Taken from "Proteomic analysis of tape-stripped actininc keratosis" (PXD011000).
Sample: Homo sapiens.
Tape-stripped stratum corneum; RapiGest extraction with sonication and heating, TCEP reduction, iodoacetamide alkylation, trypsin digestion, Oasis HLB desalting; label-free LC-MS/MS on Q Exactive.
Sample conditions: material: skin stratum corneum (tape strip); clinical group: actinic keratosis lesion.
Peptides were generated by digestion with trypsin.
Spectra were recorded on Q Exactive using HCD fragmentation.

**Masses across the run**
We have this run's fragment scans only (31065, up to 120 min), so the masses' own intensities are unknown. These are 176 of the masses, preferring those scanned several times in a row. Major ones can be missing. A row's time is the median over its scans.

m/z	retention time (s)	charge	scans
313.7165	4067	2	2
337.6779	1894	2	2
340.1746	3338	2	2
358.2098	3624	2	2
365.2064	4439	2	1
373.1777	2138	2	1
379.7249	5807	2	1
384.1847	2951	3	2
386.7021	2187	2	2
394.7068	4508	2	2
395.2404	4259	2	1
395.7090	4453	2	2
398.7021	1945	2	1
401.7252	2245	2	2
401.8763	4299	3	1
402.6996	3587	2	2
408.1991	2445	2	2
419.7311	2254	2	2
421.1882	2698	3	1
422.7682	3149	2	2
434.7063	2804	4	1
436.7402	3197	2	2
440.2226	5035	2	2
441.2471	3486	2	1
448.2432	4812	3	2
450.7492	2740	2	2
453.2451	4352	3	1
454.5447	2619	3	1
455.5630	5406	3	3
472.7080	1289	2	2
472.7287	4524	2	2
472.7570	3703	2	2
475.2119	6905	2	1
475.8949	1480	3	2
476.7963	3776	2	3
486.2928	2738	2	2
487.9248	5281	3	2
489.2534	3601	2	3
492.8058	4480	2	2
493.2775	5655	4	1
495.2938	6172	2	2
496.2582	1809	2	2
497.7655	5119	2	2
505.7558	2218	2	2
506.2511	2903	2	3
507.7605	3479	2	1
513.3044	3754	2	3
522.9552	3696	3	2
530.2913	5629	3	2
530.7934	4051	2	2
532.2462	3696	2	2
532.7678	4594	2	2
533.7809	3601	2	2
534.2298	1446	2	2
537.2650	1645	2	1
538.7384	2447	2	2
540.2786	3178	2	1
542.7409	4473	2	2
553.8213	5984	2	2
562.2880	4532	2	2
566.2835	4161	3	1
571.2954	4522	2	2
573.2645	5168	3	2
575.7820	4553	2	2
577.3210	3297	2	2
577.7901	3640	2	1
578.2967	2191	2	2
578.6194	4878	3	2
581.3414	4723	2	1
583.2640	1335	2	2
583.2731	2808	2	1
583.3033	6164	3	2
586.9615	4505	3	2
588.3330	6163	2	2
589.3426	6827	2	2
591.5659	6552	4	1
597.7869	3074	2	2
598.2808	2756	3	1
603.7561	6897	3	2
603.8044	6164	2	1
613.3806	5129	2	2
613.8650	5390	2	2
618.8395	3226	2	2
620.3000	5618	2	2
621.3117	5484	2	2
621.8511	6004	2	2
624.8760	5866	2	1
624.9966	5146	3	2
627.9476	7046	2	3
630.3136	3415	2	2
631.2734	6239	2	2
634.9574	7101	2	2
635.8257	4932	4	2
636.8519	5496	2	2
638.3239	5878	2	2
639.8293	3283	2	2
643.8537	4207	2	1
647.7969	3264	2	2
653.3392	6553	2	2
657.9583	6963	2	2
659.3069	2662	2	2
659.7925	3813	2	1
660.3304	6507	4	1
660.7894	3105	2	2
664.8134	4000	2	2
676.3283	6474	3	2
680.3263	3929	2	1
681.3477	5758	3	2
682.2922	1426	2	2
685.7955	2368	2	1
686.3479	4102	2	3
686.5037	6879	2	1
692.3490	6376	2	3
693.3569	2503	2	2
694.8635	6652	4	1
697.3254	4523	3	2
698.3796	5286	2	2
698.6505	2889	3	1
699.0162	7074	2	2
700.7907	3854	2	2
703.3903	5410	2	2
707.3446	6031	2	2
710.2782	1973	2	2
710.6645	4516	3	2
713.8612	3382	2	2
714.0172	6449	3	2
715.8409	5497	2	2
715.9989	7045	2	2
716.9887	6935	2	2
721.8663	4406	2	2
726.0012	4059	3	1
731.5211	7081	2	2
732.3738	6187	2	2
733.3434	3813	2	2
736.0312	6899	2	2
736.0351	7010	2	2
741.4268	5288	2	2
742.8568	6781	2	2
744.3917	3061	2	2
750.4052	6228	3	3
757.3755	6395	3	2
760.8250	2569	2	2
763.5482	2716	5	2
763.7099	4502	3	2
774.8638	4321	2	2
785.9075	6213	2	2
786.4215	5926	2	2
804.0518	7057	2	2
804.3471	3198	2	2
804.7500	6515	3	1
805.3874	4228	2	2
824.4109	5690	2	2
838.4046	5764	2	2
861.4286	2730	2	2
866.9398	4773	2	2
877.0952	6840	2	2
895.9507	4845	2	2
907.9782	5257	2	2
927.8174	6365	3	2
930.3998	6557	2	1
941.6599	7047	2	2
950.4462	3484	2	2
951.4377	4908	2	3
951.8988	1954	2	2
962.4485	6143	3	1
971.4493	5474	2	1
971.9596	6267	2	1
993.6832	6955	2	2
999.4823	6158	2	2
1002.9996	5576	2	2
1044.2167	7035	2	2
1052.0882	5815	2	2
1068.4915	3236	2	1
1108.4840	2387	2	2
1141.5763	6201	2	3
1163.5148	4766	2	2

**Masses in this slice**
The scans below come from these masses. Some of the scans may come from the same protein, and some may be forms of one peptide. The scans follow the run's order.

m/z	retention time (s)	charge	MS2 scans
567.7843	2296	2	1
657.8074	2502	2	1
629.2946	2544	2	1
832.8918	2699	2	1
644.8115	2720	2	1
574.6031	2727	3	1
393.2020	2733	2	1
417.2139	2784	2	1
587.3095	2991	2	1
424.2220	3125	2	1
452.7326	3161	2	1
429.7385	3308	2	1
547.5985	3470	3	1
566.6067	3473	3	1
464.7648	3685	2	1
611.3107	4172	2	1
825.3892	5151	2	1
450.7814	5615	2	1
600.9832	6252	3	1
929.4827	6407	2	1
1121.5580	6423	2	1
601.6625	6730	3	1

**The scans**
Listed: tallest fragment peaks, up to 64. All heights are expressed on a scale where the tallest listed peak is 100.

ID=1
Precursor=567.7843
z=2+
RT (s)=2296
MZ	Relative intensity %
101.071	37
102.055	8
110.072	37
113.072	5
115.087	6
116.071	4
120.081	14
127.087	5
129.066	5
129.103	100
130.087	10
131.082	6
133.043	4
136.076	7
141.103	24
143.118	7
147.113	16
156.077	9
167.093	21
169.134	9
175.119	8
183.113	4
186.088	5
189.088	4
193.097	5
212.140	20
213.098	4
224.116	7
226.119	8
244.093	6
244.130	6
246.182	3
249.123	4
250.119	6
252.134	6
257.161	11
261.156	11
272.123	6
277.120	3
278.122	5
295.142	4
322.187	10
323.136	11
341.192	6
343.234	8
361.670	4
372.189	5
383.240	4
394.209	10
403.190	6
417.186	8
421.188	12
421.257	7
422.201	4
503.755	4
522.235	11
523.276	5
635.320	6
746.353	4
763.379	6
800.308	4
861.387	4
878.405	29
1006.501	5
Sequence: (+57.02)-AKDQLTC(+57.02)NK
Probability: 0.90
Source protein: Complement C3 (C3, P01024)
Ions assigned:
101.071: a1
129.066: b1
129.103: y1-H2O
130.087: y1-NH3
133.043: immonium C(cam)
147.113: y1
244.130: y2-NH3
257.161: b2
261.156: y2
372.189: b3
421.188: y3
503.755: y8 2+
522.235: y4
635.320: y5
746.353: y6-NH3
763.379: y6
861.387: y7-NH3
878.405: y7
1006.501: y8

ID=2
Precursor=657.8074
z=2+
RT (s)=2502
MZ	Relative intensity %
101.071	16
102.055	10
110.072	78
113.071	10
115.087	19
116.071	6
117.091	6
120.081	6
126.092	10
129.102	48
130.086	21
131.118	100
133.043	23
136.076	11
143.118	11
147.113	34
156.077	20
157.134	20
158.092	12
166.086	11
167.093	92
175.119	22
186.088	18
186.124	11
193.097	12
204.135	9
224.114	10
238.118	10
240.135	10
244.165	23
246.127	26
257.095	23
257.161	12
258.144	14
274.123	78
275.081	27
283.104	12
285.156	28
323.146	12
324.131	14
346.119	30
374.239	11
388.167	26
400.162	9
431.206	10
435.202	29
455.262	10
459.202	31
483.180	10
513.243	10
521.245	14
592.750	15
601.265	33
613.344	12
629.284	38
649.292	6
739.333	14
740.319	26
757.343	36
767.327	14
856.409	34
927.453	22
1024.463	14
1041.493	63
Sequence: LC(+57.02)NAVQH(+57.02)C(+57.02)QK
Probability: 0.90
Source protein: Proactivator polypeptide-like 1 (PSAPL1, Q6NUJ1)
Ions assigned:
101.071: immonium Q
110.072: immonium H
129.102: y1-H2O
130.086: y1-NH3
133.043: immonium C(cam)
147.113: y1
158.092: internal NA-CO
186.088: internal NA
246.127: a2
257.161: y2-H2O
258.144: y2-NH3
274.123: b2
275.081: internal C(+57.02)N
285.156: internal NAV
323.146: internal QH(+57.02)
346.119: internal C(+57.02)NA
388.167: b3
431.206: a4
435.202: y3
459.202: b4
483.180: internal QH(+57.02)C(+57.02)
521.245: y8 2+
592.750: y9-NH3 2+
601.265: y9 2+
629.284: y4
649.292: precursor-NH3 2+
740.319: y5-NH3
757.343: y5
856.409: y6
927.453: y7
1024.463: y8-NH3
1041.493: y8

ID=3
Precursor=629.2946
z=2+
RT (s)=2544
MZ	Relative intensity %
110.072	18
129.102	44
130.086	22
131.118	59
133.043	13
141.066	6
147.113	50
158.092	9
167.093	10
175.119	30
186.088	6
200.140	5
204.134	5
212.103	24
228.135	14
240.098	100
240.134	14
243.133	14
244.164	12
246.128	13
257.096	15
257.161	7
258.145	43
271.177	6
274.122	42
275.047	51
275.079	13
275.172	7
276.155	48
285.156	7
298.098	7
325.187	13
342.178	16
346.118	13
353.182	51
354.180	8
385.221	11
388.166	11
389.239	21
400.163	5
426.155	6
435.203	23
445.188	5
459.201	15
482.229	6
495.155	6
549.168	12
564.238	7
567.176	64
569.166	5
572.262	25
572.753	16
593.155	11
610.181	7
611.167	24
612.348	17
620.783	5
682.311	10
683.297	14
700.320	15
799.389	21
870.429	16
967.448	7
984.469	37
Against scan 2, this peptide measures about 57.03 Da lighter. Recurring here: that scan's b2, b3, b4, y1 and y3. Shifted by that mass: that scan's y4 to 572.262, y5 to 700.320, y6 to 799.389, y7 to 870.429, y8 to 984.469.
Sequence: LC(+57.02)NAVQHC(+57.02)QK
Probability: 0.99
Source protein: Proactivator polypeptide-like 1 (PSAPL1, Q6NUJ1)
Ions assigned:
110.072: immonium H
129.102: y1-H2O
130.086: y1-NH3
133.043: immonium C(cam)
147.113: y1
246.128: a2
257.161: y2-H2O
258.145: y2-NH3
274.122: b2
275.172: y2
285.156: internal NAV
346.118: internal C(+57.02)NA
388.166: b3
426.155: internal QHC(+57.02)
435.203: y3
445.188: internal C(+57.02)NAV
459.201: b4
564.238: y9-NH3 2+
572.262: y4
572.753: y9 2+
620.783: precursor-NH3 2+
683.297: y5-NH3
700.320: y5
799.389: y6
870.429: y7
967.448: y8-NH3
984.469: y8

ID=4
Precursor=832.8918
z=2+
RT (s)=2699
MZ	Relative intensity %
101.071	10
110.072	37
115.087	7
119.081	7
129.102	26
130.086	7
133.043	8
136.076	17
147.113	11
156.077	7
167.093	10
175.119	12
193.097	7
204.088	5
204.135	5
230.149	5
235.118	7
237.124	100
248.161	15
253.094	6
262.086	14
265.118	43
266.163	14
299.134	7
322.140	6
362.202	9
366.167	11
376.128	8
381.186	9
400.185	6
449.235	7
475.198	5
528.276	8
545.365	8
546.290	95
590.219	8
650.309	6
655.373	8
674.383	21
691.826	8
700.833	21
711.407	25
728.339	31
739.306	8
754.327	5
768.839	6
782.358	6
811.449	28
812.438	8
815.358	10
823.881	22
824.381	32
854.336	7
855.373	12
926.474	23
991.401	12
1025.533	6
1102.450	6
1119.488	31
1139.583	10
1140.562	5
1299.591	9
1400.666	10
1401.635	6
Sequence: TYTC(+57.02)NVDHKPSNTK
Probability: 0.99
Source protein: Immunoglobulin heavy constant gamma 2 (IGHG2, P01859) (or a close relative)
Ions assigned:
110.072: immonium H
129.102: y1-H2O
130.086: y1-NH3
133.043: immonium C(cam)
136.076: immonium Y
147.113: y1
230.149: y2-H2O
237.124: a2
248.161: y2
253.094: internal DH
262.086: internal TC(+57.02)
265.118: b2
266.163: internal HK
299.134: internal PSN
362.202: y3
366.167: b3
376.128: internal TC(+57.02)N
381.186: internal DHK
400.185: internal PSNT
449.235: y4
475.198: internal TC(+57.02)NV
528.276: y5-H2O
546.290: y5
650.309: y11 2+
674.383: y6
691.826: y12-H2O 2+
700.833: y12 2+
739.306: b6
782.358: y13 2+
811.449: y7
823.881: precursor-H2O 2+
824.381: precursor-NH3 2+
854.336: b7
926.474: y8
991.401: b8
1025.533: y9
1102.450: b9-NH3
1119.488: b9
1139.583: y10
1299.591: y11
1400.666: y12

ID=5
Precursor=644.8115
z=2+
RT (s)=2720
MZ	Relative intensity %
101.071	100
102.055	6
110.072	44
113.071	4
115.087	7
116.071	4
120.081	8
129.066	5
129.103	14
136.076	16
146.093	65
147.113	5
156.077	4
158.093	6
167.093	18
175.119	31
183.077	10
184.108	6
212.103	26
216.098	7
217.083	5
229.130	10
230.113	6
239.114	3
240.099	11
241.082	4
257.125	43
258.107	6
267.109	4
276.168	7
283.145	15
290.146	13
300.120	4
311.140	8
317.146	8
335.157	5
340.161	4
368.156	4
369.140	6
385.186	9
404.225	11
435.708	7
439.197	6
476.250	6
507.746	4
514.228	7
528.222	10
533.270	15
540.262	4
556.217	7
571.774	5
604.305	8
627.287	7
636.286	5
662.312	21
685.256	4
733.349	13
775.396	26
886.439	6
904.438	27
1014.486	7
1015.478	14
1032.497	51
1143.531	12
Sequence: (+57.02)-AQQELEEQTR
Probability: 0.70
Source protein: Moesin (MSN, P26038), if the peptide is right
Ions assigned:
101.071: a1
102.055: immonium E
129.066: b1
158.093: y1-NH3
175.119: y1
212.103: internal QT-H2O
229.130: a2
230.113: internal QT
239.114: b2-H2O
240.099: b2-NH3
257.125: b2
258.107: internal QE
276.168: y2
368.156: b3-NH3
385.186: b3
404.225: y3
507.746: y8-H2O 2+
514.228: b4
533.270: y4
571.774: y9-H2O 2+
662.312: y5
775.396: y6
904.438: y7
1014.486: y8-H2O
1015.478: y8-NH3
1032.497: y8
1143.531: y9-NH3

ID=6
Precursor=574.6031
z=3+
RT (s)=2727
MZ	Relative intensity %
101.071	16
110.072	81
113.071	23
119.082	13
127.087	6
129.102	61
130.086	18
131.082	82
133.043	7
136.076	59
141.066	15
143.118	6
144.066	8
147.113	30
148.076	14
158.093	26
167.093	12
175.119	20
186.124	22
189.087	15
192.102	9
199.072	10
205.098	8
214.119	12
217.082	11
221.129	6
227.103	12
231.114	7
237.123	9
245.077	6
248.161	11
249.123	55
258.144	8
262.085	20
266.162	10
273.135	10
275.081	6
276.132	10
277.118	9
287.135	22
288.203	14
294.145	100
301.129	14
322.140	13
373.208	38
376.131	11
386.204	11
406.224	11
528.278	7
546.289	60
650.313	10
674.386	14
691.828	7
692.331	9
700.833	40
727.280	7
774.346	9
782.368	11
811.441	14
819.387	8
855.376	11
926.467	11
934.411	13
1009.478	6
Against scan 4, this peptide measures about 57.02 Da heavier. Recurring here: that scan's y2, y5, y6, y7, y8, y11 2+, y12 2+ and y13 2+. Moved by the same mass: that scan's b2 to 322.140.
Sequence: (+57.02)-TYTC(+57.02)NVDHKPSNTK
Probability: 0.80
Source protein: Immunoglobulin heavy constant gamma 2 (IGHG2, P01859) (or a close relative), if the peptide is right
Ions assigned:
110.072: immonium H
129.102: y1-H2O
130.086: y1-NH3
131.082: a1
133.043: immonium C(cam)
136.076: immonium Y
147.113: y1
186.124: internal NV-CO
214.119: internal NV
248.161: y2
262.085: internal TC(+57.02)
266.162: internal HK
275.081: internal C(+57.02)N
294.145: a2
322.140: b2
376.131: internal TC(+57.02)N
406.224: y7 2+
528.278: y5-H2O
546.289: y5
650.313: y11 2+
674.386: y6
691.828: y12-H2O 2+
692.331: y12-H2O 2+ isotope
700.833: y12 2+
782.368: y13 2+
811.441: y7
926.467: y8

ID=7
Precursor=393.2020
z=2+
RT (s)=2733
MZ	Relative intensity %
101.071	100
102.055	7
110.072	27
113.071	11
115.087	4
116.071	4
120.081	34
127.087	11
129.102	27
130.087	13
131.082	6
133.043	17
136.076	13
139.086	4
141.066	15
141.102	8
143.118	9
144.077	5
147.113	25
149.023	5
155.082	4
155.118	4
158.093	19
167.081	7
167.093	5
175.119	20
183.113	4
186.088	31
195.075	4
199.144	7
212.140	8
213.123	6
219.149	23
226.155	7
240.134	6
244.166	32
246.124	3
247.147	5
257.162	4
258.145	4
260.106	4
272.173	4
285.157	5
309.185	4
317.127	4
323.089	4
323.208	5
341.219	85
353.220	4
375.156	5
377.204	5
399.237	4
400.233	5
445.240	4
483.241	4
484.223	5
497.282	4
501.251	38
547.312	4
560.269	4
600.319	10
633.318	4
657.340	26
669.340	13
Sequence: (+57.02)-AGVC(+57.02)PPK
Probability: 0.85
Source protein: Antileukoproteinase (SLPI, P03973)
Ions assigned:
101.071: a1
129.102: y1-H2O
130.087: y1-NH3
133.043: immonium C(cam)
147.113: y1
158.093: a2
186.088: b2
226.155: y2-H2O
244.166: y2
257.162: a3
260.106: internal VC(+57.02)
285.157: b3
317.127: internal GVC(+57.02)
323.208: y3-H2O
341.219: y3
483.241: y4-H2O
484.223: y4-NH3
501.251: y4
600.319: y5
657.340: y6

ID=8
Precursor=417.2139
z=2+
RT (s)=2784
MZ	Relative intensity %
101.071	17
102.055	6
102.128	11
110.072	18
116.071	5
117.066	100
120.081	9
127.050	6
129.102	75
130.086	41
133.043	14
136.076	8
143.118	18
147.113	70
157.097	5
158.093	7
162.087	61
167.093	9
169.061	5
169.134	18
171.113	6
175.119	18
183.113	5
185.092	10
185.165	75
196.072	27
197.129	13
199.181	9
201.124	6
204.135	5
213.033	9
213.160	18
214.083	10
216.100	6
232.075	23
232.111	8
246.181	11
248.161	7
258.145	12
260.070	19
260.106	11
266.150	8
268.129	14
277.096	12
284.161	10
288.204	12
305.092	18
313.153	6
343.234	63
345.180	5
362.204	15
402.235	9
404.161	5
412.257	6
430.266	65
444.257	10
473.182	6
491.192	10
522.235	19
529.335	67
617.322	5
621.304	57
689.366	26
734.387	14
Sequence: (+57.02)-SC(+57.02)VSPVK
Probability: 0.85
Source protein: Antileukoproteinase (SLPI, P03973)
Ions assigned:
117.066: a1
129.102: y1-H2O
130.086: y1-NH3
133.043: immonium C(cam)
147.113: y1
246.181: y2
266.150: internal VSP-H2O
277.096: a2
284.161: internal VSP
305.092: b2
343.234: y3
404.161: b3
412.257: y4-H2O
430.266: y4
473.182: b4-H2O
491.192: b4
529.335: y5
689.366: y6

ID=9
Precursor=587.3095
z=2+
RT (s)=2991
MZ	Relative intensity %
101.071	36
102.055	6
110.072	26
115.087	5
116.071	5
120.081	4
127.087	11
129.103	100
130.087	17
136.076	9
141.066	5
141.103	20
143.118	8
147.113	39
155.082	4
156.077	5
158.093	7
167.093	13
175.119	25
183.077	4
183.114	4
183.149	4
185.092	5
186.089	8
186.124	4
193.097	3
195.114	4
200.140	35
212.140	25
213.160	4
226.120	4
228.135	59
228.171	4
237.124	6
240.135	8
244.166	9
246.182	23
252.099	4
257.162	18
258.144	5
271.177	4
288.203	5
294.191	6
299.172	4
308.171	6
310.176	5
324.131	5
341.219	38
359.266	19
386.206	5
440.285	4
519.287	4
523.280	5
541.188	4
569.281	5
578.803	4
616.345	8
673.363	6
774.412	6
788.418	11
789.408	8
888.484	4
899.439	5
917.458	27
Sequence: (+57.02)-AKEAQDDLVK
Probability: 0.85
Source protein: Ezrin (EZR, P15311)
Ions assigned:
101.071: a1
102.055: immonium E
129.103: y1-H2O
130.087: y1-NH3
147.113: y1
228.171: y2-H2O
240.135: b2-NH3
246.182: y2
257.162: b2
359.266: y3
386.206: b3
523.280: y9 2+
578.803: precursor-NH3 2+
788.418: y7
917.458: y8

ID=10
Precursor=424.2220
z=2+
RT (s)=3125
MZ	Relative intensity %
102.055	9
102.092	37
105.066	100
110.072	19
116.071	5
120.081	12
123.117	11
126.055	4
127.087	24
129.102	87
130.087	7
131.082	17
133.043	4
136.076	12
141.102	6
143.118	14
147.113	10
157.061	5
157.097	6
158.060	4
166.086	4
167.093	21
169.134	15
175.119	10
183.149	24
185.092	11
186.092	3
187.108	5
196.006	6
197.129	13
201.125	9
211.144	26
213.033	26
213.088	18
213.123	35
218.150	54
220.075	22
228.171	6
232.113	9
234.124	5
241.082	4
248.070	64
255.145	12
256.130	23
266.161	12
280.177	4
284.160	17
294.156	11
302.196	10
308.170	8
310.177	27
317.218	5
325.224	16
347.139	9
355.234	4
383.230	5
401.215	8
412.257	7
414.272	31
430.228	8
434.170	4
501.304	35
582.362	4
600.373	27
Sequence: SC(+57.02)VSPVKA
Probability: 0.99
Source protein: Antileukoproteinase (SLPI, P03973)
Ions assigned:
133.043: immonium C(cam)
201.125: y2-NH3
218.150: y2
220.075: a2
248.070: b2
284.160: internal VSP
317.218: y3
325.224: internal PVK
347.139: b3
383.230: internal VSPV
412.257: internal SPVK
414.272: y4
434.170: b4
501.304: y5
582.362: y6-H2O
600.373: y6

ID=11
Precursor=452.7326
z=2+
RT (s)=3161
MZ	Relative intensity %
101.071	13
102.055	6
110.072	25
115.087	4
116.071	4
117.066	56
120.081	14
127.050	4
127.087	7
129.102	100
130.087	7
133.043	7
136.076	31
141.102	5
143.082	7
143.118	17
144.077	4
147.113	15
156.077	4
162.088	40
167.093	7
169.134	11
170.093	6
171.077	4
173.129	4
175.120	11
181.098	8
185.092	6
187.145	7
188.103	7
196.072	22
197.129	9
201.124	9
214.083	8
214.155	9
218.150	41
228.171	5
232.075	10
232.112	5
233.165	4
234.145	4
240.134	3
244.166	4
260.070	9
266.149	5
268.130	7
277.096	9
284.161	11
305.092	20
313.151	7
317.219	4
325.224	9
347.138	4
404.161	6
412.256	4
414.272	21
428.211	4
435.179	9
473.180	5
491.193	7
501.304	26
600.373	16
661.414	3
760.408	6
Compared with scan 10, the neutral mass is about 57.02 Da heavier. Shared peaks include scan 10's y2, y3, y4, y5 and y6. Shifted by that mass: that scan's b2 to 305.092, b3 to 404.161, b4 to 491.193.
Sequence: (+57.02)-SC(+57.02)VSPVKA
Probability: 0.85
Source protein: Antileukoproteinase (SLPI, P03973)
Ions assigned:
117.066: a1
133.043: immonium C(cam)
201.124: y2-NH3
218.150: y2
266.149: internal VSP-H2O
277.096: a2
284.161: internal VSP
305.092: b2
317.219: y3
325.224: internal PVK
347.138: internal C(+57.02)VS
404.161: b3
412.256: internal SPVK
414.272: y4
473.180: b4-H2O
491.193: b4
501.304: y5
600.373: y6
760.408: y7

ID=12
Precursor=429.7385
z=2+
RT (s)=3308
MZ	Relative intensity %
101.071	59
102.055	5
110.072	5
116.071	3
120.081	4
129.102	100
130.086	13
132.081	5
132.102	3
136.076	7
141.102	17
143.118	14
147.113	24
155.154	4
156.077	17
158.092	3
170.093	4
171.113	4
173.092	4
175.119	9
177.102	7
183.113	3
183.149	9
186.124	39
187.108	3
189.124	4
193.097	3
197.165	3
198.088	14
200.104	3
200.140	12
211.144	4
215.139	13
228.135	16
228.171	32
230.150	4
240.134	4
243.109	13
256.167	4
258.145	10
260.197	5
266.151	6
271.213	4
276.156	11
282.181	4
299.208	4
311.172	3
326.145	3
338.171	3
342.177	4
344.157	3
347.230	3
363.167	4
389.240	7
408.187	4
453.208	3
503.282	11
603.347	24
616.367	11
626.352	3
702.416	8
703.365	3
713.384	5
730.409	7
Sequence: (+57.02)-ANINIEK
Probability: 0.90
Source protein: Ras-related protein Rab-10 (RAB10, P61026)
Ions assigned:
101.071: a1
102.055: immonium E
129.102: y1-H2O
130.086: y1-NH3
147.113: y1
243.109: b2
258.145: y2-H2O
276.156: y2
342.177: internal NIN
389.240: y3
453.208: b4-NH3
503.282: y4
616.367: y5
713.384: y6-NH3
730.409: y6

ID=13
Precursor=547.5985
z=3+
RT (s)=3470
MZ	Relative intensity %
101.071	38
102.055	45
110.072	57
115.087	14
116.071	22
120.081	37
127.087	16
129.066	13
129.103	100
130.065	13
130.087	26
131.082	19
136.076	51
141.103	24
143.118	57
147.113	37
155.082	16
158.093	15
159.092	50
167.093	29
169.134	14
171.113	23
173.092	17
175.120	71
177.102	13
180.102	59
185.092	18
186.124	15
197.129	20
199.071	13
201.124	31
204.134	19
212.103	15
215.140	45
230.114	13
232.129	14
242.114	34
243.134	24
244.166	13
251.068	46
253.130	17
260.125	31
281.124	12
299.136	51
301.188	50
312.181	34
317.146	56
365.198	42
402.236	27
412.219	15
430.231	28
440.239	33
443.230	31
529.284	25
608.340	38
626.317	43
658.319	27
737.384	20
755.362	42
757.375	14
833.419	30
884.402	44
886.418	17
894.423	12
Sequence: RKEDEVEEWQHR
Probability: 0.99
Source protein: Ezrin (EZR, P15311)
Ions assigned:
101.071: immonium Q
102.055: immonium E
110.072: immonium H
158.093: y1-NH3
159.092: immonium W
175.120: y1
312.181: y2
440.239: y3
626.317: y4
658.319: b5
755.362: y5
884.402: y6

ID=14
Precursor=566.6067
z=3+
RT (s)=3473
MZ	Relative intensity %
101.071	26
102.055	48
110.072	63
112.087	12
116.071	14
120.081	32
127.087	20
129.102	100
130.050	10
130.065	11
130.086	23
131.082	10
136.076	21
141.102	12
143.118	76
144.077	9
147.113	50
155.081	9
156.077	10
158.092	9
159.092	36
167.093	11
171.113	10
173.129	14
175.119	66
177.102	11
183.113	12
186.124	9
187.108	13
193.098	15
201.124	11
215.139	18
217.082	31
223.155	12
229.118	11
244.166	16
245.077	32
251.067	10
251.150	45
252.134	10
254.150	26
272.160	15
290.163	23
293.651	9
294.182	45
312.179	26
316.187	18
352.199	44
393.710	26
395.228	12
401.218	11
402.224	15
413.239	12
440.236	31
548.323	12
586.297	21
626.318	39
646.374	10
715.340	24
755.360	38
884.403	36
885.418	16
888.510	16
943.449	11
Sequence: (+57.02)-RKEDEVEEWQHR
Probability: 0.25
Other contenders: RKE(+57.02)DEVEEWQHR, probability 0.25; RKED(+57.02)EVEEWQHR, probability 0.10; RK(+57.02)EDEVEEWQHR, probability 0.05
The peaks do not settle the modification site.
Source protein: Ezrin (EZR, P15311), if the peptide is right
Ions assigned (first sequence):
101.071: immonium Q
102.055: immonium E
110.072: immonium H
112.087: immonium R-NH3
158.092: y1-NH3
159.092: immonium W
175.119: y1
293.651: b4 2+
312.179: y2
440.236: y3
586.297: b4
626.318: y4
715.340: b5
755.360: y5
884.403: y6
943.449: b7

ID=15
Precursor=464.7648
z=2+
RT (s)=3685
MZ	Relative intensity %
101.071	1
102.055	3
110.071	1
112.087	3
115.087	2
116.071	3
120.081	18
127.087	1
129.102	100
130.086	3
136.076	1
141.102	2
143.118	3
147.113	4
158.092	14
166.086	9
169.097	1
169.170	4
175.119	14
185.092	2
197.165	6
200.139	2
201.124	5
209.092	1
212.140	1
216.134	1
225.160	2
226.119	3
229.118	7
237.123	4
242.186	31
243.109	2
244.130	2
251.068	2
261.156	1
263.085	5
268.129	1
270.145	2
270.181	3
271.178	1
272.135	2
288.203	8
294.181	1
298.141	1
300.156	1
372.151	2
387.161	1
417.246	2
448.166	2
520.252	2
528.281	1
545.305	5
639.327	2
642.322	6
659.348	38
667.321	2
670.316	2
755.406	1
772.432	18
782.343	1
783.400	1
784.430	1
Sequence: (+57.02)-VLNQELR
Probability: 0.90
Source protein: Apolipoprotein D (APOD, P05090)
Ions assigned:
101.071: immonium Q
102.055: immonium E
112.087: immonium R-NH3
129.102: a1
158.092: y1-NH3
175.119: y1
242.186: a2
243.109: internal NQ
270.181: b2
271.178: y2-NH3
288.203: y2
372.151: internal NQE
417.246: y3
528.281: y4-NH3
545.305: y4
642.322: y5-NH3
659.348: y5
755.406: y6-NH3
772.432: y6

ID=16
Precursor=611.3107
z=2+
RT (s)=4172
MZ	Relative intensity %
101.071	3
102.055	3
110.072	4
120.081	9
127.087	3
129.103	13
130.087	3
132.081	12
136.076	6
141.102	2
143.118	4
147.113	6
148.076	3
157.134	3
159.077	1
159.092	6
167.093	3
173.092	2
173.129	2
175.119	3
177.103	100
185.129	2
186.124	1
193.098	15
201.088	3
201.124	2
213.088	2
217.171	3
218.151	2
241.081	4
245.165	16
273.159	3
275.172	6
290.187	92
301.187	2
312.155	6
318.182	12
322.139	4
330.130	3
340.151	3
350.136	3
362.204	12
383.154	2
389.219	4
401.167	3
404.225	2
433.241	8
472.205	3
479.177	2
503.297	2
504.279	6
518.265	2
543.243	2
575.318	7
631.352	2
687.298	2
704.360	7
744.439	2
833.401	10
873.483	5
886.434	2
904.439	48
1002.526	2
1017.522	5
Sequence: (+57.02)-FIAEEAAASGAK
Probability: 0.85
Source protein: Inositol monophosphatase 2 (IMPA2, O14732)
Ions assigned:
102.055: immonium E
120.081: immonium F
129.103: y1-H2O
130.087: y1-NH3
147.113: y1
157.134: internal IA-CO
159.077: internal AS
173.092: internal AE-CO
177.103: a1
185.129: internal IA
201.088: internal AE
201.124: y2-NH3
218.151: y2
275.172: y3
290.187: a2
318.182: b2
330.130: internal AEE
362.204: y4
389.219: b3
401.167: internal AEEA
433.241: y5
504.279: y6
518.265: b4
575.318: y7
704.360: y8
833.401: y9
886.434: y10-H2O
904.439: y10
1017.522: y11

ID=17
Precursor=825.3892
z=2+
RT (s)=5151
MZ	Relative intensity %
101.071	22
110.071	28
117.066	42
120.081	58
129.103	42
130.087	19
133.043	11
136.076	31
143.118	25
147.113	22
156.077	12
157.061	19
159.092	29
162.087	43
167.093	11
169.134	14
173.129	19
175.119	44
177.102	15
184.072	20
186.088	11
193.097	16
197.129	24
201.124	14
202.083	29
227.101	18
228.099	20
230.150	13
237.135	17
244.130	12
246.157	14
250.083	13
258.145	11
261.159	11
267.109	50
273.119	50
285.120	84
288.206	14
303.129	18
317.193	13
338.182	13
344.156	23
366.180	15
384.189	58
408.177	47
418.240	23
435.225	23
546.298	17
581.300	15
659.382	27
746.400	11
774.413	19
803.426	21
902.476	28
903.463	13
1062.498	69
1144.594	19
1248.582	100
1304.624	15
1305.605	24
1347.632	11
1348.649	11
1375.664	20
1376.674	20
Sequence: (+57.02)-GSTVWC(+57.02)QDLQTAAR
Probability: 0.70
Source protein: Proactivator polypeptide-like 1 (PSAPL1, Q6NUJ1), if the peptide is right
Ions assigned:
101.071: immonium Q
133.043: immonium C(cam)
159.092: immonium W
175.119: y1
184.072: b2-H2O
202.083: b2
244.130: internal TAA
246.157: y2
285.120: b3-H2O
303.129: b3
317.193: y3
384.189: b4-H2O
418.240: y4
546.298: y5
659.382: y6
774.413: y7
902.476: y8
1062.498: y9
1248.582: y10
1347.632: y11

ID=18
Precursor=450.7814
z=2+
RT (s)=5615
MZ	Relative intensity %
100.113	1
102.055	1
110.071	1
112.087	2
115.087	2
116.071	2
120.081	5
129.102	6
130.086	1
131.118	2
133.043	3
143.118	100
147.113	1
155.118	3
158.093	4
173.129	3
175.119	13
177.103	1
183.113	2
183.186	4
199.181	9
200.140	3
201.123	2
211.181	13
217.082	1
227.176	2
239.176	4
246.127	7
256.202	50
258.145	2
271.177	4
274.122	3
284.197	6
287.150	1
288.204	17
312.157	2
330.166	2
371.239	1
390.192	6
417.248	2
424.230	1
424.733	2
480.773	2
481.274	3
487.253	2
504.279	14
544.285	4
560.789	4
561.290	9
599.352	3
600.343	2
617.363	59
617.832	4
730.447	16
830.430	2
Sequence: (+57.02)-LIISELR
Probability: 0.85
Source protein: Inositol monophosphatase 2 (IMPA2, O14732) (or a close relative)
Ions assigned:
102.055: immonium E
112.087: immonium R-NH3
143.118: a1
158.093: y1-NH3
173.129: internal IS-CO
175.119: y1
183.113: internal IS-H2O
199.181: internal II-CO
201.123: internal IS
217.082: internal SE
227.176: internal II
256.202: a2
271.177: y2-NH3
284.197: b2
288.204: y2
312.157: internal ISE-H2O
330.166: internal ISE
417.248: y3
487.253: y4-NH3
504.279: y4
599.352: y5-H2O
617.363: y5
730.447: y6

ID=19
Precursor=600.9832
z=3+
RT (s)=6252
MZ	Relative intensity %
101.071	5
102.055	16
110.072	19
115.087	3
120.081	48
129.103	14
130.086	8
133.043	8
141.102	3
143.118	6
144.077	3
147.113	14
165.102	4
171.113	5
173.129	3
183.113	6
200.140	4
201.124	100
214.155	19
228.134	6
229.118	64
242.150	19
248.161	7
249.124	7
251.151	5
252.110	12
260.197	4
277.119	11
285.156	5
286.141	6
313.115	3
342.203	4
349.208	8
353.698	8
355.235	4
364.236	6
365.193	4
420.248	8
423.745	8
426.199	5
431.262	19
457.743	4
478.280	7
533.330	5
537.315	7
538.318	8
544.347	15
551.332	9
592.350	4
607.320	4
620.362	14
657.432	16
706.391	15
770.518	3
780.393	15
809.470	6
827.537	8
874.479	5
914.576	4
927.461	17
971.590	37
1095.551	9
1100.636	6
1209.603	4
Sequence: VELLHNPAFC(+57.02)SLATTK
Probability: 0.99
Source protein: Complement C3 (C3, P01024)
Ions assigned:
102.055: immonium E
110.072: immonium H
120.081: immonium F
129.103: y1-H2O
130.086: y1-NH3
133.043: immonium C(cam)
147.113: y1
201.124: a2
229.118: b2
248.161: y2
251.151: internal LH
252.110: internal HN
342.203: b3
349.208: y3
353.698: b6 2+
364.236: internal LLH
365.193: internal LHN
420.248: y4
478.280: internal LLHN
533.330: y5
592.350: b5
620.362: y6
706.391: b6
780.393: y7
874.479: b8
927.461: y8
1095.551: y10
1209.603: y11

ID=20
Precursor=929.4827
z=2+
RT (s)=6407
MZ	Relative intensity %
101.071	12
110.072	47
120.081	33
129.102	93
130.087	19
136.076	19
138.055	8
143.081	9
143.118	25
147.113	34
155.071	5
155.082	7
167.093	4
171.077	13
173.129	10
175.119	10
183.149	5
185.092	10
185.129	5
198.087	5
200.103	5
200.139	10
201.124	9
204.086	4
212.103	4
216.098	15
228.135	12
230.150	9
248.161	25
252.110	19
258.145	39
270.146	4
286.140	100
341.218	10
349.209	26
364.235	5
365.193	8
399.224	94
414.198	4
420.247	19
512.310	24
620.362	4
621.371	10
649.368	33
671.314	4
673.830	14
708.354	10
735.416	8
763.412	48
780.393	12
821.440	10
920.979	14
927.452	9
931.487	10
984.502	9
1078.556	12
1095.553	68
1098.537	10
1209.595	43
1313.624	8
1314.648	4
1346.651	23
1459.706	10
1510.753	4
Against scan 19, the neutral mass is about 57.02 Da heavier. The peaks in common include scan 19's y1, y2, y3, y4, y6, y7, y10 and y11. Moved by the same mass: scan 19's b2 to 286.140, b3 to 399.224, b5 to 649.368, b6 to 763.412.
Sequence: (+57.02)-VELLHNPAFC(+57.02)SLATTK
Probability: 0.70
Source protein: Complement C3 (C3, P01024), if the peptide is right
Ions assigned:
110.072: immonium H
120.081: immonium F
129.102: a1
130.087: y1-NH3
147.113: y1
173.129: internal SL-CO
185.129: internal LA
201.124: internal SL
212.103: internal NP
230.150: y2-H2O
248.161: y2
252.110: internal HN
258.145: a2
286.140: b2
349.209: y3
364.235: internal LLH
365.193: internal LHN
399.224: b3
420.247: y4
512.310: b4
620.362: y6
621.371: a5
649.368: b5
673.830: y12 2+
735.416: a6
763.412: b6
780.393: y7
1095.553: y10
1209.595: y11
1346.651: y12

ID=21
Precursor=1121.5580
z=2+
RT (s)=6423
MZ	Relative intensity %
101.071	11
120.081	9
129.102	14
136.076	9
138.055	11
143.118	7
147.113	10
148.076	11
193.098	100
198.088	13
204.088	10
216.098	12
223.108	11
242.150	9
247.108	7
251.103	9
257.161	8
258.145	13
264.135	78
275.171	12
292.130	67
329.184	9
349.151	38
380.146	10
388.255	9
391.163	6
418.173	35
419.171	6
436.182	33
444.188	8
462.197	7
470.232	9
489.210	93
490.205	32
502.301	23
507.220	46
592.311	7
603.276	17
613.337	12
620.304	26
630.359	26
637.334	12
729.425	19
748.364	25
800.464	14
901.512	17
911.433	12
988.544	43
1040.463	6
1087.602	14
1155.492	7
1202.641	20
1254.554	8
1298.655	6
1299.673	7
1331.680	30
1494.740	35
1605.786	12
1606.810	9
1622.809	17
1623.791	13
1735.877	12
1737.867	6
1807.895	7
Sequence: (+57.02)-YAGSALQYEDVSTAVQNLQK
Probability: 0.75
Source protein: Vacuolar protein sorting-associated protein VTA1 homolog (VTA1, Q9NP79), if the peptide is right
Ions assigned:
101.071: immonium Q
129.102: y1-H2O
136.076: immonium Y
147.113: y1
193.098: a1
198.088: internal AGS-H2O
216.098: internal AGS
242.150: internal LQ
257.161: y2-H2O
258.145: y2-NH3
264.135: a2
275.171: y2
292.130: b2
329.184: internal GSAL
349.151: b3
388.255: y3
418.173: b4-H2O
436.182: b4
489.210: b5-H2O
502.301: y4
507.220: b5
592.311: a6
613.337: y5-NH3
620.304: b6
630.359: y5
729.425: y6
748.364: b7
800.464: y7
901.512: y8
911.433: b8
988.544: y9
1040.463: b9
1087.602: y10
1155.492: b10
1202.641: y11
1254.554: b11
1331.680: y12
1494.740: y13
1605.786: y14-NH3
1622.809: y14
1735.877: y15

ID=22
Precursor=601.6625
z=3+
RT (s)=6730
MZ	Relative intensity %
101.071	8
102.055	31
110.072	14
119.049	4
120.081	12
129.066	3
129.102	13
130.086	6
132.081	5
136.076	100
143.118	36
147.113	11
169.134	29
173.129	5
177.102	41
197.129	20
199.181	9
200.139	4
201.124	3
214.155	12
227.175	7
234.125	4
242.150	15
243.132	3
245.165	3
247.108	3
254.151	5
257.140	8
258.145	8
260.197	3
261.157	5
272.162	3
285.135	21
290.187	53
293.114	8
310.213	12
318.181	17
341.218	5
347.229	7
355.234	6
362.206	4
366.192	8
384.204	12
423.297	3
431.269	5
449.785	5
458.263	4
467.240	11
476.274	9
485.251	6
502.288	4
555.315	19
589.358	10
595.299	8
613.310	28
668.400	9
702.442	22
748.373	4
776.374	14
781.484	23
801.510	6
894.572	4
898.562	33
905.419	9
Sequence: HFVTQYEPVLIESLK
Probability: 0.99
Source protein: Proactivator polypeptide-like 1 (PSAPL1, Q6NUJ1)
Ions assigned:
101.071: immonium Q
102.055: immonium E
110.072: immonium H
120.081: immonium F
129.102: y1-H2O
130.086: y1-NH3
136.076: immonium Y
147.113: y1
169.134: internal PV-CO
173.129: internal VT-CO
197.129: internal PV
199.181: internal LI-CO
201.124: internal VT
227.175: internal LI
234.125: b4-H2O 2+
243.132: b4 2+
257.140: a2
260.197: y2
285.135: b2
293.114: internal YE
310.213: internal PVL
347.229: y3
366.192: b3-H2O
384.204: b3
423.297: internal PVLI
449.785: y8 2+
458.263: y4-H2O
467.240: b4-H2O
476.274: y4
485.251: b4
589.358: y5
595.299: b5-H2O
613.310: b5
702.442: y6
776.374: b6
801.510: y7
898.562: y8
905.419: b7

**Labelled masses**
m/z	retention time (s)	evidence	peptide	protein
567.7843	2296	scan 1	(+57.02)-AKDQLTC(+57.02)NK	C3
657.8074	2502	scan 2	LC(+57.02)NAVQH(+57.02)C(+57.02)QK	PSAPL1
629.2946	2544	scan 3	LC(+57.02)NAVQHC(+57.02)QK	PSAPL1
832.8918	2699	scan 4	TYTC(+57.02)NVDHKPSNTK	IGHG2 (or a close relative)
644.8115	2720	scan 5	(+57.02)-AQQELEEQTR (uncertain)	MSN, if the peptide is right
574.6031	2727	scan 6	(+57.02)-TYTC(+57.02)NVDHKPSNTK (uncertain)	IGHG2 (or a close relative), if the peptide is right
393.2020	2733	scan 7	(+57.02)-AGVC(+57.02)PPK	SLPI
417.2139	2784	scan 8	(+57.02)-SC(+57.02)VSPVK	SLPI
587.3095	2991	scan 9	(+57.02)-AKEAQDDLVK	EZR
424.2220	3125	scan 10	SC(+57.02)VSPVKA	SLPI
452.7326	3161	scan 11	(+57.02)-SC(+57.02)VSPVKA	SLPI
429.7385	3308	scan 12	(+57.02)-ANINIEK	RAB10
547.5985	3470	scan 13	RKEDEVEEWQHR	EZR
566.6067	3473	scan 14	(+57.02)-RKEDEVEEWQHR (only a guess)	EZR, if the peptide is right
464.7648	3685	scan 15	(+57.02)-VLNQELR	APOD
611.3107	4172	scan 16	(+57.02)-FIAEEAAASGAK	IMPA2
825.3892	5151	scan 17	(+57.02)-GSTVWC(+57.02)QDLQTAAR (uncertain)	PSAPL1, if the peptide is right
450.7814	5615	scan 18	(+57.02)-LIISELR	IMPA2 (or a close relative)
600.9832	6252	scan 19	VELLHNPAFC(+57.02)SLATTK	C3
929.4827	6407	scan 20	(+57.02)-VELLHNPAFC(+57.02)SLATTK (uncertain)	C3, if the peptide is right
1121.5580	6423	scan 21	(+57.02)-YAGSALQYEDVSTAVQNLQK (uncertain)	VTA1, if the peptide is right
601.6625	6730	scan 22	HFVTQYEPVLIESLK	PSAPL1

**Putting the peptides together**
- Scans 1 and 19: 2 peptides of Complement C3 (C3, P01024). These scans cover residues 864-879 and 1352-1360 of its 1663 residues. Scan 20 may belong here too.
- Scans 2, 3 and 22: 2 peptides of Proactivator polypeptide-like 1 (PSAPL1, Q6NUJ1). These scans cover residues 440-454 and 498-507 of its 521 residues. Scan 17 may belong here too.
- Scans 7, 8, 10 and 11: 3 peptides of Antileukoproteinase (SLPI, P03973). These scans cover residues 32-38 and 125-132 of its 132 residues.
- Scans 9 and 13: 2 peptides of Ezrin (EZR, P15311). These scans cover residues 437-458 of its 586 residues. Scan 14 may belong here too.
- Scans 16 and 18: 2 peptides of Inositol monophosphatase 2 (IMPA2, O14732). These scans cover residues 64-70 and 78-89 of its 288 residues. 1 of the peptides could also come from a close relative.